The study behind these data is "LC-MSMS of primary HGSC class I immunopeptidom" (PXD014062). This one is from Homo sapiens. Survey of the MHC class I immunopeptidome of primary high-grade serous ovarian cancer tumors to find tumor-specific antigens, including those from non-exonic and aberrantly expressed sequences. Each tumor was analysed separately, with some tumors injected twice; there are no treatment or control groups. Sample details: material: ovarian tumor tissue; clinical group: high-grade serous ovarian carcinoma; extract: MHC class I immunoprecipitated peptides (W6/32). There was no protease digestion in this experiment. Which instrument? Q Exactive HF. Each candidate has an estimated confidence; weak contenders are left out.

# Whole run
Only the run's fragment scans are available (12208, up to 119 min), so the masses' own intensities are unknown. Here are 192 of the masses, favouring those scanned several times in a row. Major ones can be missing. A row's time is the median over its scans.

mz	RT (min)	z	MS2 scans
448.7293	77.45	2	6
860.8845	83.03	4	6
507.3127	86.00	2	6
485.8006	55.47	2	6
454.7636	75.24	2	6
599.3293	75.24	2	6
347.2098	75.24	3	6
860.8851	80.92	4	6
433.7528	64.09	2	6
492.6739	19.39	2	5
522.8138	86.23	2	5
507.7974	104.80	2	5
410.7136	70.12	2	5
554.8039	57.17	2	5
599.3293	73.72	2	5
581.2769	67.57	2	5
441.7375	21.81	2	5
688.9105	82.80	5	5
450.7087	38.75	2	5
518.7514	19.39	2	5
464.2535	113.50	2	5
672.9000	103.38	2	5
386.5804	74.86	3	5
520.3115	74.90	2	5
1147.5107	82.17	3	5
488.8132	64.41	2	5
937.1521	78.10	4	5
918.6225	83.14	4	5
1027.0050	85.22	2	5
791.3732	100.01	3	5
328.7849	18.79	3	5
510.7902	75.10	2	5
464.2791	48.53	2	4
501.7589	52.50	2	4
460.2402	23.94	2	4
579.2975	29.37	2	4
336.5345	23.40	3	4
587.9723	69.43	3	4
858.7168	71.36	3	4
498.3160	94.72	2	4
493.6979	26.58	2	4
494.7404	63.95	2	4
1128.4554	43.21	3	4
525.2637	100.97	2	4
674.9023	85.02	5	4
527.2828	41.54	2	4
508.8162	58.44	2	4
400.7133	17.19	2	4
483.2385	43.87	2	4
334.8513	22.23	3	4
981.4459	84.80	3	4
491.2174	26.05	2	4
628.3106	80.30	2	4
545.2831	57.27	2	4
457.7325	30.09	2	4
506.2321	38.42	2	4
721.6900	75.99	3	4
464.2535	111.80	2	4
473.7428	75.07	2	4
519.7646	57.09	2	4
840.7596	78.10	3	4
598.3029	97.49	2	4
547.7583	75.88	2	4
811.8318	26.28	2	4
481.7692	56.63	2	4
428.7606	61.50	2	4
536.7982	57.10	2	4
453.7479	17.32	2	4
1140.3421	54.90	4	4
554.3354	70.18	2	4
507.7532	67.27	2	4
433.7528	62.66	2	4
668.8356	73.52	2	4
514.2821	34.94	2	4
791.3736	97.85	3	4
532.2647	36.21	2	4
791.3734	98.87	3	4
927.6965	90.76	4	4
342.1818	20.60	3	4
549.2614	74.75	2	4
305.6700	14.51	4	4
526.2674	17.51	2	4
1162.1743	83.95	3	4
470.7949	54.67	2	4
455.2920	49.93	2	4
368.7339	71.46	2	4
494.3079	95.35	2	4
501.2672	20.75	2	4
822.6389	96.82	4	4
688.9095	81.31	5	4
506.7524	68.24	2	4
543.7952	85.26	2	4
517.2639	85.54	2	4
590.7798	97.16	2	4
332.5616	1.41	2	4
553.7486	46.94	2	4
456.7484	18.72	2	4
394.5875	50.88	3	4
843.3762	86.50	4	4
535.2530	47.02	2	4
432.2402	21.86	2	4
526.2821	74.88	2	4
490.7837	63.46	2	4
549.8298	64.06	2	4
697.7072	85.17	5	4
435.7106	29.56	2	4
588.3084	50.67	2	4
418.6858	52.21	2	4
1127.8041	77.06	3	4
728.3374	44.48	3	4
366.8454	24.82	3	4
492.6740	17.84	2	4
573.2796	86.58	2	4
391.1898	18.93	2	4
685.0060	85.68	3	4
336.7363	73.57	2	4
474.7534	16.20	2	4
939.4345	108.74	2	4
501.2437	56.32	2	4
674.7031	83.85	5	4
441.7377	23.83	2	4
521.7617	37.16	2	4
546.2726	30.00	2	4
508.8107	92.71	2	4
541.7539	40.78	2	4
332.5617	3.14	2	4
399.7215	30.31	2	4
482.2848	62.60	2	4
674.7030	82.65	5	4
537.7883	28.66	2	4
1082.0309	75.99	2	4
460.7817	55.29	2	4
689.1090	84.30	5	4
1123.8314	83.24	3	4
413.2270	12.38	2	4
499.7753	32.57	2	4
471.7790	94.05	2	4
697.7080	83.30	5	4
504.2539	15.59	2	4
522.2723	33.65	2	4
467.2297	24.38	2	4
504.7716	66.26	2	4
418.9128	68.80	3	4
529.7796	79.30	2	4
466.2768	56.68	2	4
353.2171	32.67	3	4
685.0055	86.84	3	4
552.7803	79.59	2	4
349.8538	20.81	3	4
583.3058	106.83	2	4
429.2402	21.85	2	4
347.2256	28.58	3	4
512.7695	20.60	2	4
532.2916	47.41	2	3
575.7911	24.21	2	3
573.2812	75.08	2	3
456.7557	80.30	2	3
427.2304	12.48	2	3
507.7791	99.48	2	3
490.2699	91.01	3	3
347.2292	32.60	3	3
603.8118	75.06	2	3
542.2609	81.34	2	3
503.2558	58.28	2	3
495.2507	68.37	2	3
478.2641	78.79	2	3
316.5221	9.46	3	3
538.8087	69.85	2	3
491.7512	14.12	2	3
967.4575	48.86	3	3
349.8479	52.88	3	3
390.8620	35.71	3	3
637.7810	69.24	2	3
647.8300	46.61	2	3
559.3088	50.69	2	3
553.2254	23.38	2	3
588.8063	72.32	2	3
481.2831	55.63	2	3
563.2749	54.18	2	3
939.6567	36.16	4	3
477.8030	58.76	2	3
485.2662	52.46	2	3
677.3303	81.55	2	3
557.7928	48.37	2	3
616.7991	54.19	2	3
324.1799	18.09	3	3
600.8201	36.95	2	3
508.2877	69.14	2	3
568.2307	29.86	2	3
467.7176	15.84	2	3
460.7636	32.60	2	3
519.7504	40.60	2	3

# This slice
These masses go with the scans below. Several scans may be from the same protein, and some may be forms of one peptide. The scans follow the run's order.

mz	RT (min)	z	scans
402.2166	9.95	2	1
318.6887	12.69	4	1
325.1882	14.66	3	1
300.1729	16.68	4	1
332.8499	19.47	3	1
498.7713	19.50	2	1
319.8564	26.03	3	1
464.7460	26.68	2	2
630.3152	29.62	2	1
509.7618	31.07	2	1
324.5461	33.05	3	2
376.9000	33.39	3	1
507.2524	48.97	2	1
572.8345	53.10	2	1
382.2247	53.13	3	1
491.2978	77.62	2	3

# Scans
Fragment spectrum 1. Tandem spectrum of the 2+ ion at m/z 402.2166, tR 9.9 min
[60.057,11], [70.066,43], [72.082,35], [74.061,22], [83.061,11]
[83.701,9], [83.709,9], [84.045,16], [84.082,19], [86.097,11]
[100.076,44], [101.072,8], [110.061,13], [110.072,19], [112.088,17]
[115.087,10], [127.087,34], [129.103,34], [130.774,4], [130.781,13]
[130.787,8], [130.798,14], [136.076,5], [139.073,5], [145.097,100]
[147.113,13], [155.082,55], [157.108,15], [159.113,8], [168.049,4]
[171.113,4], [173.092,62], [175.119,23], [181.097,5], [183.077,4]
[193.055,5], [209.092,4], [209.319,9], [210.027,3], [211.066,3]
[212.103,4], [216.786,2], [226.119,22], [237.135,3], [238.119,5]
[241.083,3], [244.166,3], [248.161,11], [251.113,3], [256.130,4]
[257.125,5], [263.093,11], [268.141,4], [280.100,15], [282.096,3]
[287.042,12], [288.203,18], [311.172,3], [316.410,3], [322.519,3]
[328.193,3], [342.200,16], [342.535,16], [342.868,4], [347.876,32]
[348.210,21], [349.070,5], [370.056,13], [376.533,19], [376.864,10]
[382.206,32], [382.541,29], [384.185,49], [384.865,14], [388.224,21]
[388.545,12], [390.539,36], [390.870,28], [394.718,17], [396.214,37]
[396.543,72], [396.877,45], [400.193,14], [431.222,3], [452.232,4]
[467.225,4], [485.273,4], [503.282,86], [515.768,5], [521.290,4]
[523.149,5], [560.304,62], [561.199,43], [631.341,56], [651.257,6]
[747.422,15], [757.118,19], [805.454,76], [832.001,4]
Best candidate: ATAGPGTTK (near certain, 99%)
Peak annotations:
mz,ion
147.11,y(1)
248.16,y(2)
503.28,y(5)
560.30,y(6)
631.34,y(7)
173.09,b(2)
129.10,y(1)-H2O
485.27,y(5)-H2O
155.08,b(2)-H2O
226.12,b(3)-H2O
145.10,a(2)
212.10,internal-GPG
238.12,internal-PGT-H2O
256.13,internal-PGT
70.07,imm P
74.06,imm T
84.08,imm K-NH3

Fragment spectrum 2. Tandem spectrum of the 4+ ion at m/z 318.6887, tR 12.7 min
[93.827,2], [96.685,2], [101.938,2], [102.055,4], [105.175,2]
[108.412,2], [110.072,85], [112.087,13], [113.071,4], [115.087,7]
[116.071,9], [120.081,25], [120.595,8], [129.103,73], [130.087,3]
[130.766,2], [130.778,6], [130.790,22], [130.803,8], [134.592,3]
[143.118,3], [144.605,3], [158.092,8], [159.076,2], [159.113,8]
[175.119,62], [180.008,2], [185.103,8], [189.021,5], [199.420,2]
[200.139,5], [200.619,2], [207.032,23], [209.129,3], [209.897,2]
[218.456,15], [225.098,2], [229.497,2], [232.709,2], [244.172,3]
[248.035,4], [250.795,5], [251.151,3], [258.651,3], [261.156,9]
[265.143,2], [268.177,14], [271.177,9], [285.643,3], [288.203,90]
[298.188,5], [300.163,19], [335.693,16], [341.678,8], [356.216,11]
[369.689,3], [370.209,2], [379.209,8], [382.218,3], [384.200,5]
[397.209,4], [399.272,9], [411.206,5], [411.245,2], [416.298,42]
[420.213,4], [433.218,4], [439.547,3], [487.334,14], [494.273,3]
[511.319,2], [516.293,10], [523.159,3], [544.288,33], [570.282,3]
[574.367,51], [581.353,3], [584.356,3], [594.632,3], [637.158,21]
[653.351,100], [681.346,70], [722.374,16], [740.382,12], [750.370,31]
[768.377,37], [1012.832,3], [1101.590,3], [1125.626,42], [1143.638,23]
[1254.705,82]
Best candidate: KRFEHSAKLR (near certain, 99%)
Peak annotations:
mz,ion
175.12,y(1)
288.20,y(2)
144.61,y(2) 2+
416.30,y(3)
487.33,y(4)
244.17,y(4) 2+
574.37,y(5)
356.22,y(6) 2+
494.27,y(8) 2+
1143.64,y(9)
158.09,y(1)-NH3
271.18,y(2)-NH3
399.27,y(3)-NH3
200.14,y(3)-NH3 2+
1125.63,y(9)-H2O
268.18,b(2)-NH3
134.59,b(2)-NH3 2+
544.29,b(4)-NH3
681.35,b(5)-NH3
768.38,b(6)-NH3
384.20,b(6)-H2O 2+
420.21,b(7)-NH3 2+
159.08,internal-SA
225.10,internal-HS
433.22,internal-RFE
570.28,internal-RFEH
102.06,imm E
110.07,imm H
112.09,imm R-NH3
120.08,imm F

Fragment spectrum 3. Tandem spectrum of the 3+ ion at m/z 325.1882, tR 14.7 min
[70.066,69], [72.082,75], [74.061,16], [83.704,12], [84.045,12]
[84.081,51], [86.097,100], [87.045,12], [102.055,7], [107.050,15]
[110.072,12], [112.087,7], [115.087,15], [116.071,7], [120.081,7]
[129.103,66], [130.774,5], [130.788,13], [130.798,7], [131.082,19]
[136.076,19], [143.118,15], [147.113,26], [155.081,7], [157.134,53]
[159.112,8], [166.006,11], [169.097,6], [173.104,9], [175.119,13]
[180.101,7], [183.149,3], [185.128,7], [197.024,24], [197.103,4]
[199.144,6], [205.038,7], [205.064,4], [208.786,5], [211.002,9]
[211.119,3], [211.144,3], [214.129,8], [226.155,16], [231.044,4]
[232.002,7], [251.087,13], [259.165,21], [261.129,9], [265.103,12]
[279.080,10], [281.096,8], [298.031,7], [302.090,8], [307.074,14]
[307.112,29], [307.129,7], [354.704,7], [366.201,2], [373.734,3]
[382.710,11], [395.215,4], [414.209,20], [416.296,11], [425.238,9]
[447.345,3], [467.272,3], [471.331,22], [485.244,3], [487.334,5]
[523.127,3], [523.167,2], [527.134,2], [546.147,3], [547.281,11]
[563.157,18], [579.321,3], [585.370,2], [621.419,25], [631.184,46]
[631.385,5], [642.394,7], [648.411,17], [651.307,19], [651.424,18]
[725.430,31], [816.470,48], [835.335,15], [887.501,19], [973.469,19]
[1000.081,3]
Best candidate: AIM[Oxidation]GNPKVK (very likely, 95%)
Peak annotations:
mz,ion
147.11,y(1)
74.06,y(1) 2+
471.33,y(4)
585.37,y(5)
642.39,y(6)
395.22,y(7) 2+
185.13,b(2)
129.10,y(1)-H2O
725.43,y(7)-CH4SO
157.13,a(2)
70.07,imm P
72.08,imm V
84.08,imm K-NH3
86.10,imm L/I

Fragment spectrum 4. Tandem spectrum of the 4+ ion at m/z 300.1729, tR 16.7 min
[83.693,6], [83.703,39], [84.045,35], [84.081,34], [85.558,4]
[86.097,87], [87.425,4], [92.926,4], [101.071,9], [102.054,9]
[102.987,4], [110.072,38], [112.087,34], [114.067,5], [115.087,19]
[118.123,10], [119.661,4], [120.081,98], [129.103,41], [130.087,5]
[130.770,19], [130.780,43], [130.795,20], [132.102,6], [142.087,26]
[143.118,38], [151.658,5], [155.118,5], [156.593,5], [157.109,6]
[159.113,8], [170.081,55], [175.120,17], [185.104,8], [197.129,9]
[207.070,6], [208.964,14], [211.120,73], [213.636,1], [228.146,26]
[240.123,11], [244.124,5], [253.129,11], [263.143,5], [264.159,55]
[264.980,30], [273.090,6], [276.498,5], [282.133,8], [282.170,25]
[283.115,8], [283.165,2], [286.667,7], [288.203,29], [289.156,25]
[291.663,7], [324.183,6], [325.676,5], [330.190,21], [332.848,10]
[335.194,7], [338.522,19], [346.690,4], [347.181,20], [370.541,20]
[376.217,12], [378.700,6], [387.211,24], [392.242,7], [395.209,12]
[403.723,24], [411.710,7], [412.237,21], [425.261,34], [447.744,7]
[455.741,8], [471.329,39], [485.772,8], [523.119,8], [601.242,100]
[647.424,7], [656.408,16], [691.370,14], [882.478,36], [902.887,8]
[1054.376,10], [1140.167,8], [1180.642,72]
Best candidate: ARFQRNHRL (near certain, 99%)
Peak annotations:
mz,ion
132.10,y(1)
288.20,y(2)
425.26,y(3)
412.24,y(6) 2+
485.77,y(7) 2+
324.18,y(7) 3+
376.22,y(8) 3+
228.15,b(2)
330.19,b(5) 2+
387.21,b(6) 2+
455.74,b(7) 2+
403.72,y(6)-NH3 2+
211.12,b(2)-NH3
378.70,b(6)-NH3 2+
84.05,imm Q-NH3
86.10,imm L/I
101.07,imm Q
110.07,imm H
112.09,imm R-NH3
120.08,imm F

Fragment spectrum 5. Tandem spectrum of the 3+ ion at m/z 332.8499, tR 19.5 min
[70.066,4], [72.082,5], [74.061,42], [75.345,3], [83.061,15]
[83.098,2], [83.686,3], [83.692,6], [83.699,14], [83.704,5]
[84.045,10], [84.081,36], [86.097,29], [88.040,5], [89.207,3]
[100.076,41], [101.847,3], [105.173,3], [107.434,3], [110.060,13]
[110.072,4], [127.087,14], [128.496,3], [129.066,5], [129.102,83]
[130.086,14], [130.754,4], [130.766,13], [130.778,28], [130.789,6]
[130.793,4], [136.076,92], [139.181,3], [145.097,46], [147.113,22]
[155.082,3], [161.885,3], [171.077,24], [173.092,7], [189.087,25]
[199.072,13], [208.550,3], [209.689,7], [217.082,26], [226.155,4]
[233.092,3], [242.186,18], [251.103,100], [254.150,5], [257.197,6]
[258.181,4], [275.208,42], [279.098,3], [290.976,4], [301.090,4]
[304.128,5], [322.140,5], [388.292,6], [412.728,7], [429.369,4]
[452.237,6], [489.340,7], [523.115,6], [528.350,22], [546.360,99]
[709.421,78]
Best candidate: ATDYGTIKK (near certain, 99%)
Peak annotations:
mz,ion
147.11,y(1)
74.06,y(1) 2+
275.21,y(2)
388.29,y(3)
489.34,y(4)
546.36,y(5)
709.42,y(6)
412.73,y(7) 2+
173.09,b(2)
129.10,y(1)-H2O
130.09,y(1)-NH3
257.20,y(2)-H2O
258.18,y(2)-NH3
528.35,y(5)-H2O
155.08,b(2)-H2O
145.10,a(2)
189.09,internal-TD-CO
199.07,internal-TD-H2O
217.08,internal-TD
242.19,internal-IK
251.10,internal-DY-CO
279.10,internal-DY
304.13,internal-YGT-H2O
322.14,internal-YGT
84.08,imm K-NH3
86.10,imm L/I
88.04,imm D
136.08,imm Y

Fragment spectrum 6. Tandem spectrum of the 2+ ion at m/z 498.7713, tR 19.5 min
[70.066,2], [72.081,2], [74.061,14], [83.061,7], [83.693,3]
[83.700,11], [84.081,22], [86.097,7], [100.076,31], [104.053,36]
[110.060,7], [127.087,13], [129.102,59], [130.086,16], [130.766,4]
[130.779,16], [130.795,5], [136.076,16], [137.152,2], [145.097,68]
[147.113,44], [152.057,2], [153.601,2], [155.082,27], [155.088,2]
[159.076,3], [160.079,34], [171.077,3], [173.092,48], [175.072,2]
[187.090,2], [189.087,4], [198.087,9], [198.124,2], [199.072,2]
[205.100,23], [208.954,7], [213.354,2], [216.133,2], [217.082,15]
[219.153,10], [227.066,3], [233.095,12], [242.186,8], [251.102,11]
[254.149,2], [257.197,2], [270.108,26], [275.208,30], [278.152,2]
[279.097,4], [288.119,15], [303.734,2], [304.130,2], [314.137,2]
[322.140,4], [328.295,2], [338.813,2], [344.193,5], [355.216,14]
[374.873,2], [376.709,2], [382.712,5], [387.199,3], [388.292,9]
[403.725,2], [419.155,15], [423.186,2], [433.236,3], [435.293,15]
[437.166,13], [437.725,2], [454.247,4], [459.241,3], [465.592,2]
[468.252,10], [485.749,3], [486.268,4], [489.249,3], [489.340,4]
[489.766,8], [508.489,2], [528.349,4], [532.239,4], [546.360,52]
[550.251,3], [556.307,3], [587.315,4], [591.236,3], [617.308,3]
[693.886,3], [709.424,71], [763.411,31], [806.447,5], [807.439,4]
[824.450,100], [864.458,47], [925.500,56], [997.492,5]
Same neutral mass as scan 5, in a different charge state and at about the same time. Shared peaks include that scan's b(2), y(1), y(2), y(3), y(4), y(5) and y(6).
Best candidate: ATDYGTIKK (near certain, 99%)
Peak annotations:
mz,ion
147.11,y(1)
275.21,y(2)
388.29,y(3)
489.34,y(4)
546.36,y(5)
709.42,y(6)
355.22,y(6) 2+
824.45,y(7)
925.50,y(8)
173.09,b(2)
288.12,b(3)
129.10,y(1)-H2O
130.09,y(1)-NH3
257.20,y(2)-H2O
528.35,y(5)-H2O
806.45,y(7)-H2O
403.73,y(7)-H2O 2+
454.25,y(8)-H2O 2+
155.08,b(2)-H2O
270.11,b(3)-H2O
591.24,b(6)-H2O
145.10,a(2)
489.77,prec-H2O 2+
159.08,internal-GT
189.09,internal-TD-CO
199.07,internal-TD-H2O
217.08,internal-TD
242.19,internal-IK
251.10,internal-DY-CO
279.10,internal-DY
304.13,internal-YGT-H2O
322.14,internal-YGT
437.17,internal-TDYG
74.06,imm T
84.08,imm K-NH3
86.10,imm L/I
136.08,imm Y

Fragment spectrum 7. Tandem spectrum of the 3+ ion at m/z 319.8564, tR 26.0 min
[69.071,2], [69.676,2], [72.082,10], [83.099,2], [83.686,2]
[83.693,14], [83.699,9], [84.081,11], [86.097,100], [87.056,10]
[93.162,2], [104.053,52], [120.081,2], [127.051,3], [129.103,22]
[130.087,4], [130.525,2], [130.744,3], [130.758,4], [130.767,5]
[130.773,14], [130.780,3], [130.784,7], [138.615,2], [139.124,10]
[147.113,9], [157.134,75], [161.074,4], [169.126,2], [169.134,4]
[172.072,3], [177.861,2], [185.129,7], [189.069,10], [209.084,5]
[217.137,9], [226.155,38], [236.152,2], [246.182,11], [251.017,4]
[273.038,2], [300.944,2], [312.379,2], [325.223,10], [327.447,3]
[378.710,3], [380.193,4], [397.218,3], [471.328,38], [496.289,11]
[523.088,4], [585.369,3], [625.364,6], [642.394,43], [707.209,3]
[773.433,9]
Compared with scan 3, this peptide measures about 16.00 Da lighter. Recurring here: scan 3's b(2), y(1), y(4), y(5) and y(6).
Best candidate: AIMGNPKVK (near certain, 99%)
Peak annotations:
mz,ion
147.11,y(1)
246.18,y(2)
471.33,y(4)
585.37,y(5)
642.39,y(6)
773.43,y(7)
185.13,b(2)
129.10,y(1)-H2O
130.09,y(1)-NH3
625.36,y(6)-NH3
378.71,y(7)-NH3 2+
397.22,b(8)-H2O 2+
157.13,a(2)
161.07,internal-MG-CO
172.07,internal-GN
189.07,internal-MG
226.16,internal-PK
325.22,internal-PKV
72.08,imm V
84.08,imm K-NH3
86.10,imm L/I
87.06,imm N
104.05,imm M

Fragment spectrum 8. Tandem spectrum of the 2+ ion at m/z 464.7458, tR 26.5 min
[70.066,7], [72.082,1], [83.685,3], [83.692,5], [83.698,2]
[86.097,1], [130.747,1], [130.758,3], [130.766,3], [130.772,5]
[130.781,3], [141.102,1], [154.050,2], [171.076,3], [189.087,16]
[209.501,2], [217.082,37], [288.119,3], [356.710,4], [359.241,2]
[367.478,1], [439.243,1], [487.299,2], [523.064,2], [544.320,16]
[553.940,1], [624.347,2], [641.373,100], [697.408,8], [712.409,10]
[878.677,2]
Best candidate: SEAPGQRAL (near certain, 99%)
Peak annotations:
mz,ion
359.24,y(3)
487.30,y(4)
544.32,y(5)
641.37,y(6)
712.41,y(7)
356.71,y(7) 2+
217.08,b(2)
288.12,b(3)
624.35,y(6)-NH3
189.09,a(2)
439.24,internal-PGQR
70.07,imm P
86.10,imm L/I

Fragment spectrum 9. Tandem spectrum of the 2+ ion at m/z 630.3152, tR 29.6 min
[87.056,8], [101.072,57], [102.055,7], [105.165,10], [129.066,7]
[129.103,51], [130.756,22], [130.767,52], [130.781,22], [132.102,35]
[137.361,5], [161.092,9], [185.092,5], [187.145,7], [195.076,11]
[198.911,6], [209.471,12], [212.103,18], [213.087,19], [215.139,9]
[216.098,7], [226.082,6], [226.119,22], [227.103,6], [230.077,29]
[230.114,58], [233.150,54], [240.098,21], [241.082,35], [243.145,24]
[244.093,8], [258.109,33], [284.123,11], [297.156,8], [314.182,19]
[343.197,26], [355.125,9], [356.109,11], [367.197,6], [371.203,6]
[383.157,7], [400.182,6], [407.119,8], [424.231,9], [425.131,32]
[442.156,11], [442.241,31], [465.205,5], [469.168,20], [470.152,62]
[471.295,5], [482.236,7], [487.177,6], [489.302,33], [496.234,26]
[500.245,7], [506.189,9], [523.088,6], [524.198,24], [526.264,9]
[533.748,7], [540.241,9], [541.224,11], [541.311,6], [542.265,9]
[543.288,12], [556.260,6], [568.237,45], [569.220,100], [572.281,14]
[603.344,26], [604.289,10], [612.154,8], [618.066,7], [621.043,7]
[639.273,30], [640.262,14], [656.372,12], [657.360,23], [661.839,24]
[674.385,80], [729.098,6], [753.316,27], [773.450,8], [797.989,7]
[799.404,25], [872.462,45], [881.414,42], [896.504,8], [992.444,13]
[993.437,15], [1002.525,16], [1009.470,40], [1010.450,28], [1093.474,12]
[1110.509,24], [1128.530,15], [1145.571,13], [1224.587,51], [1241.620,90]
Best candidate: QEDNVANKQTL (near certain, 99%)
Peak annotations:
mz,ion
132.10,y(1)
233.15,y(2)
489.30,y(4)
603.34,y(5)
674.39,y(6)
773.45,y(7)
1002.53,y(9)
258.11,b(2)
487.18,b(4)
1128.53,b(10)
215.14,y(2)-H2O
343.20,y(3)-H2O
471.30,y(4)-H2O
656.37,y(6)-H2O
657.36,y(6)-NH3
240.10,b(2)-H2O
241.08,b(2)-NH3
355.13,b(3)-H2O
356.11,b(3)-NH3
469.17,b(4)-H2O
470.15,b(4)-NH3
568.24,b(5)-H2O
569.22,b(5)-NH3
639.27,b(6)-H2O
640.26,b(6)-NH3
753.32,b(7)-H2O
881.41,b(8)-H2O
1009.47,b(9)-H2O
1010.45,b(9)-NH3
1110.51,b(10)-H2O
556.26,b(10)-NH3 2+
101.07,a(1)
230.11,a(2)
230.08,internal-DN
243.15,internal-NK
314.18,internal-ANK
371.20,internal-NKQ
400.18,internal-DNVA
442.24,internal-ANKQ
87.06,imm N
102.06,imm E

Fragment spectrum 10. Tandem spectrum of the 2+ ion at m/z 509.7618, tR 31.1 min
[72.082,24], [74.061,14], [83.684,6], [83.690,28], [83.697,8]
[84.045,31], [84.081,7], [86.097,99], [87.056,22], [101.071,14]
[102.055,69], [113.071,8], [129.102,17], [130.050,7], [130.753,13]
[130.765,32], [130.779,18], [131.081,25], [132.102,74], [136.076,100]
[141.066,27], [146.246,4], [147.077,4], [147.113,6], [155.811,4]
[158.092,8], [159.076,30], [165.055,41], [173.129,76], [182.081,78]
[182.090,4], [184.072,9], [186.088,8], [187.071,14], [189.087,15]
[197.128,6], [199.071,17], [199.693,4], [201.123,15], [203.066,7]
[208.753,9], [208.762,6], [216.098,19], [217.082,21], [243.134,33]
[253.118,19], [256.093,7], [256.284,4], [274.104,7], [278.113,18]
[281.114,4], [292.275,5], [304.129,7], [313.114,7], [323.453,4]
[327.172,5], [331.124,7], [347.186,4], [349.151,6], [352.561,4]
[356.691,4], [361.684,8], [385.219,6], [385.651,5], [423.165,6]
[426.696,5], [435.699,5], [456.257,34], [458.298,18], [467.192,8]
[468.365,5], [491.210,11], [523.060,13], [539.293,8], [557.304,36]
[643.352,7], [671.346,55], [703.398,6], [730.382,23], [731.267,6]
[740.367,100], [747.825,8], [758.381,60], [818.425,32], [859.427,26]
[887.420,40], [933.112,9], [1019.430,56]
Best candidate: no reliable match

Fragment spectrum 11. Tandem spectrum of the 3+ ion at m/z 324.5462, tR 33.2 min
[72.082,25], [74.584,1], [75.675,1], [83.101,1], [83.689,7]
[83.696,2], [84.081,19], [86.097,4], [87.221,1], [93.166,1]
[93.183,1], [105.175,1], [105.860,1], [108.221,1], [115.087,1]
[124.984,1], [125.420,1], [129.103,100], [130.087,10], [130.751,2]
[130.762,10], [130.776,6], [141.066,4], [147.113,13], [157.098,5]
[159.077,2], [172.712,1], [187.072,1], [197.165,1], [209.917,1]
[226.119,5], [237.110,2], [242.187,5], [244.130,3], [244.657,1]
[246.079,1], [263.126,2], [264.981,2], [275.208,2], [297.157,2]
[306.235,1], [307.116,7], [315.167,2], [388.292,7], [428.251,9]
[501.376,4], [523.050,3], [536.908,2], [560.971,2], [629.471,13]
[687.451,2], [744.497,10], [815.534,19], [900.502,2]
Best candidate: GVADKILKK (near certain, 99%)
Peak annotations:
mz,ion
147.11,y(1)
275.21,y(2)
388.29,y(3)
501.38,y(4)
629.47,y(5)
744.50,y(6)
815.53,y(7)
157.10,b(2)
130.09,y(1)-NH3
129.10,a(2)
159.08,internal-AD-CO
187.07,internal-AD
242.19,internal-KI
244.13,internal-DK
315.17,internal-ADK
428.25,internal-ADKI
72.08,imm V
84.08,imm K-NH3
86.10,imm L/I

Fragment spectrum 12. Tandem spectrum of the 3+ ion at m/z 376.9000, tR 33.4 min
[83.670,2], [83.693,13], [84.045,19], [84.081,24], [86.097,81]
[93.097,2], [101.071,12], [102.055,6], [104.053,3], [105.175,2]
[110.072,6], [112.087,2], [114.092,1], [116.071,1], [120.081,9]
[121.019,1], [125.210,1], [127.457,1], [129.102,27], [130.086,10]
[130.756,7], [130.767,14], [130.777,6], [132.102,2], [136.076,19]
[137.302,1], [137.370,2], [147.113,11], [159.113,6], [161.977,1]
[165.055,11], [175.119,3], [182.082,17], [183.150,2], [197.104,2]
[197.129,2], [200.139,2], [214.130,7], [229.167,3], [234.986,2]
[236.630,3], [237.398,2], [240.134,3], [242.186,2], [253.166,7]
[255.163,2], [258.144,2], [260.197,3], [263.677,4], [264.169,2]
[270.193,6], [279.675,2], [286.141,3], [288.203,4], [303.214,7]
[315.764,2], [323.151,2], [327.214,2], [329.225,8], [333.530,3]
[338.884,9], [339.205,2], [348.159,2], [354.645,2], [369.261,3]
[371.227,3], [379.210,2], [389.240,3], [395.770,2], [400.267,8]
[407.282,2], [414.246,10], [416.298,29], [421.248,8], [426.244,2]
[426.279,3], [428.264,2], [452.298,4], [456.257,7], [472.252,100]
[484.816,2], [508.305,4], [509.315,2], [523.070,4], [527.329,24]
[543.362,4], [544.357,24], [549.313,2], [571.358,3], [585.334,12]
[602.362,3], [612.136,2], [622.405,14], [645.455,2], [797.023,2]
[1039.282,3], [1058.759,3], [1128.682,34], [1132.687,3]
Best candidate: LRSDIQKRL (near certain, 99%)
Peak annotations:
mz,ion
132.10,y(1)
288.20,y(2)
416.30,y(3)
544.36,y(4)
329.23,y(5) 2+
508.31,y(8) 2+
339.21,y(8) 3+
270.19,b(2)
472.25,b(4)
236.63,b(4) 2+
585.33,b(5)
421.25,b(7) 2+
114.09,y(1)-H2O
200.14,y(3)-NH3 2+
527.33,y(4)-NH3
264.17,y(4)-NH3 2+
253.17,b(2)-NH3
371.23,prec-NH3 3+
1128.68,prec
84.05,imm Q-NH3
84.08,imm K-NH3
86.10,imm L/I
101.07,imm Q
112.09,imm R-NH3

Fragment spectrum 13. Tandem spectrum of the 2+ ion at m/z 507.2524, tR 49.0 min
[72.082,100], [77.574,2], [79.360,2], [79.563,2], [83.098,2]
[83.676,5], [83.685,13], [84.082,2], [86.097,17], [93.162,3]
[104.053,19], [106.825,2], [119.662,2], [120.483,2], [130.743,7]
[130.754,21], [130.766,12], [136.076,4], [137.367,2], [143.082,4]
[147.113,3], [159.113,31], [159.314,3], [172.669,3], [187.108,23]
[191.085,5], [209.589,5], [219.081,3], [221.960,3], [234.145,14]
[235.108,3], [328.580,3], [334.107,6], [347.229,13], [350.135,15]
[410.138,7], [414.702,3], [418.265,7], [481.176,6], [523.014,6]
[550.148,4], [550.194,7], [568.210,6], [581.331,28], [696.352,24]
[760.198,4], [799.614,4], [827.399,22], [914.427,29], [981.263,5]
Best candidate: VSMDYAISK (near certain, 99%)
Peak annotations:
mz,ion
147.11,y(1)
234.15,y(2)
347.23,y(3)
418.27,y(4)
581.33,y(5)
696.35,y(6)
827.40,y(7)
914.43,y(8)
187.11,b(2)
159.11,a(2)
191.09,internal-SM-CO
219.08,internal-SM
235.11,internal-YA
334.11,internal-SMD
350.14,internal-DYA
410.14,internal-MDY
481.18,internal-MDYA
72.08,imm V
84.08,imm K-NH3
86.10,imm L/I
104.05,imm M
136.08,imm Y

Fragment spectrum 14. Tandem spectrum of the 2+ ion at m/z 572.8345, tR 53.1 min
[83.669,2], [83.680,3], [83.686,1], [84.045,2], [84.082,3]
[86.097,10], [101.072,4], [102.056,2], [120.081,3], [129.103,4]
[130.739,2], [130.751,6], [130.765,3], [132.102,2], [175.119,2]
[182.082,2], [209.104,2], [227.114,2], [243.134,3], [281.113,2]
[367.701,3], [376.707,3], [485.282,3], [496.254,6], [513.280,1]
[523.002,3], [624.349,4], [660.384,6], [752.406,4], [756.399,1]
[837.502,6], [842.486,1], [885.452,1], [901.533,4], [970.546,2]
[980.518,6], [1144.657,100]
Best candidate: SRLQPFLQR (near certain, 99%)
Peak annotations:
mz,ion
175.12,y(1)
660.38,y(5)
901.53,y(7)
485.28,b(4)
842.49,b(7)
970.55,b(8)
227.11,b(2)-NH3
1144.66,prec
84.05,imm Q-NH3
86.10,imm L/I
101.07,imm Q
120.08,imm F

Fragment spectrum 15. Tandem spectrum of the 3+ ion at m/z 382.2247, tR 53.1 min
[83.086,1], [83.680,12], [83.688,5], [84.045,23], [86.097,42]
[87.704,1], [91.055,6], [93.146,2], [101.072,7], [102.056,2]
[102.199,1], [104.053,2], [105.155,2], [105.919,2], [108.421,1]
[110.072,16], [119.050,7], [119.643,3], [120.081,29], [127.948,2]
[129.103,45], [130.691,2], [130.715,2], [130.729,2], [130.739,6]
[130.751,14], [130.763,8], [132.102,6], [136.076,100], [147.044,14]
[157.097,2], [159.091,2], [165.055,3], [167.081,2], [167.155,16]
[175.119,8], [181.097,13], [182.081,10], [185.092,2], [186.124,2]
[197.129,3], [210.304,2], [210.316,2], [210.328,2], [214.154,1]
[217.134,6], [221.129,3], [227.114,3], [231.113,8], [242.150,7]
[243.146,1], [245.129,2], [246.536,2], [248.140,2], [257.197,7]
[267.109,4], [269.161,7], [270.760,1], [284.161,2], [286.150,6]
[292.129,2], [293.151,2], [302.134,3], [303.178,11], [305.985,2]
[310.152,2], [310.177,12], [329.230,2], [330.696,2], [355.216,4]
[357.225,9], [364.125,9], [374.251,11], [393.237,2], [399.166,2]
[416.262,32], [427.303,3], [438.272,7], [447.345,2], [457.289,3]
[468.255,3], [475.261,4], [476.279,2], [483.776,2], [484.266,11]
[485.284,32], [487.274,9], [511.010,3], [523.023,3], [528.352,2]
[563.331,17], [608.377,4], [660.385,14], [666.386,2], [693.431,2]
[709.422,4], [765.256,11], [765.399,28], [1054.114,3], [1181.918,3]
Same neutral mass as scan 14, in a different charge state and at about the same time. The peaks in common include that scan's b(4), y(1) and y(5).
Best candidate: SRLQPFLQR (near certain, 99%)
Peak annotations:
mz,ion
175.12,y(1)
303.18,y(2)
416.26,y(3)
563.33,y(4)
660.39,y(5)
330.70,y(5) 2+
357.23,b(3)
485.28,b(4)
243.15,b(4) 2+
286.15,y(2)-NH3
227.11,b(2)-NH3
468.26,b(4)-NH3
329.23,a(3)
457.29,a(4)
84.05,imm Q-NH3
86.10,imm L/I
101.07,imm Q
120.08,imm F

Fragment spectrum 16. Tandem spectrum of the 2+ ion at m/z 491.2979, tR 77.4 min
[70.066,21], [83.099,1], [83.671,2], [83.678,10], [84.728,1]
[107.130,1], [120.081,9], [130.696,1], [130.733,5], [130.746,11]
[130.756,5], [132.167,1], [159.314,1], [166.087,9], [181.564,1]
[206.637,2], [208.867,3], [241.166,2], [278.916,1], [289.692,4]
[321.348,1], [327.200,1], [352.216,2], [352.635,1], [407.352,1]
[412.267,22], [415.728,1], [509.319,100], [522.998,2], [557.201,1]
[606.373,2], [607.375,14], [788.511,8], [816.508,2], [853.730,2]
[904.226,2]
Best candidate: IRAAPPPLF (near certain, 99%)
Peak annotations:
mz,ion
166.09,y(1)
412.27,b(4)
206.64,b(4) 2+
509.32,b(5)
606.37,b(6)
352.22,b(7) 2+
816.51,b(8)
788.51,a(8)
70.07,imm P
120.08,imm F

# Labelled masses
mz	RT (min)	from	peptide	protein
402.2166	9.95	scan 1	ATAGPGTTK	MAP1B
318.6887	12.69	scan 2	KRFEHSAKLR	USP22
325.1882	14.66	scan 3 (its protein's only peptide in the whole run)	AIM[Oxidation]GNPKVK	HBG2 (or a close relative) (rests on one peptide)
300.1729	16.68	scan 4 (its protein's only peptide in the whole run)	ARFQRNHRL	SMARCE1 (rests on one peptide)
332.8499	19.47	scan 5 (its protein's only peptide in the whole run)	ATDYGTIKK	SEMA5A (rests on one peptide)
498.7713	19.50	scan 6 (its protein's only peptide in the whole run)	ATDYGTIKK	SEMA5A (rests on one peptide)
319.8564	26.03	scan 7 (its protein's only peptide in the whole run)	AIMGNPKVK	HBG2 (or a close relative) (rests on one peptide)
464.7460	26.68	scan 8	SEAPGQRAL	EIF4G1
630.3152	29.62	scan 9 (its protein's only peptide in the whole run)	QEDNVANKQTL	BAZ1A (rests on one peptide)
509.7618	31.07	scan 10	unlabelled	-
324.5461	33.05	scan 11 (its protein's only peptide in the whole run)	GVADKILKK	NMI (rests on one peptide)
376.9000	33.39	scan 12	LRSDIQKRL	BAG6
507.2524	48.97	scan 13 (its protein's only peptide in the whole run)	VSMDYAISK	ZNF777 (rests on one peptide)
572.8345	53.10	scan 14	SRLQPFLQR	BAG6
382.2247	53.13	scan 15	SRLQPFLQR	BAG6
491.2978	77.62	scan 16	IRAAPPPLF	CTSA

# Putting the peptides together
- Scans 12, 14 and 15: 2 peptides of Large proline-rich protein BAG6 (BAG6, P46379). These scans cover residues 288-296 and 1102-1110 of its 1132 residues.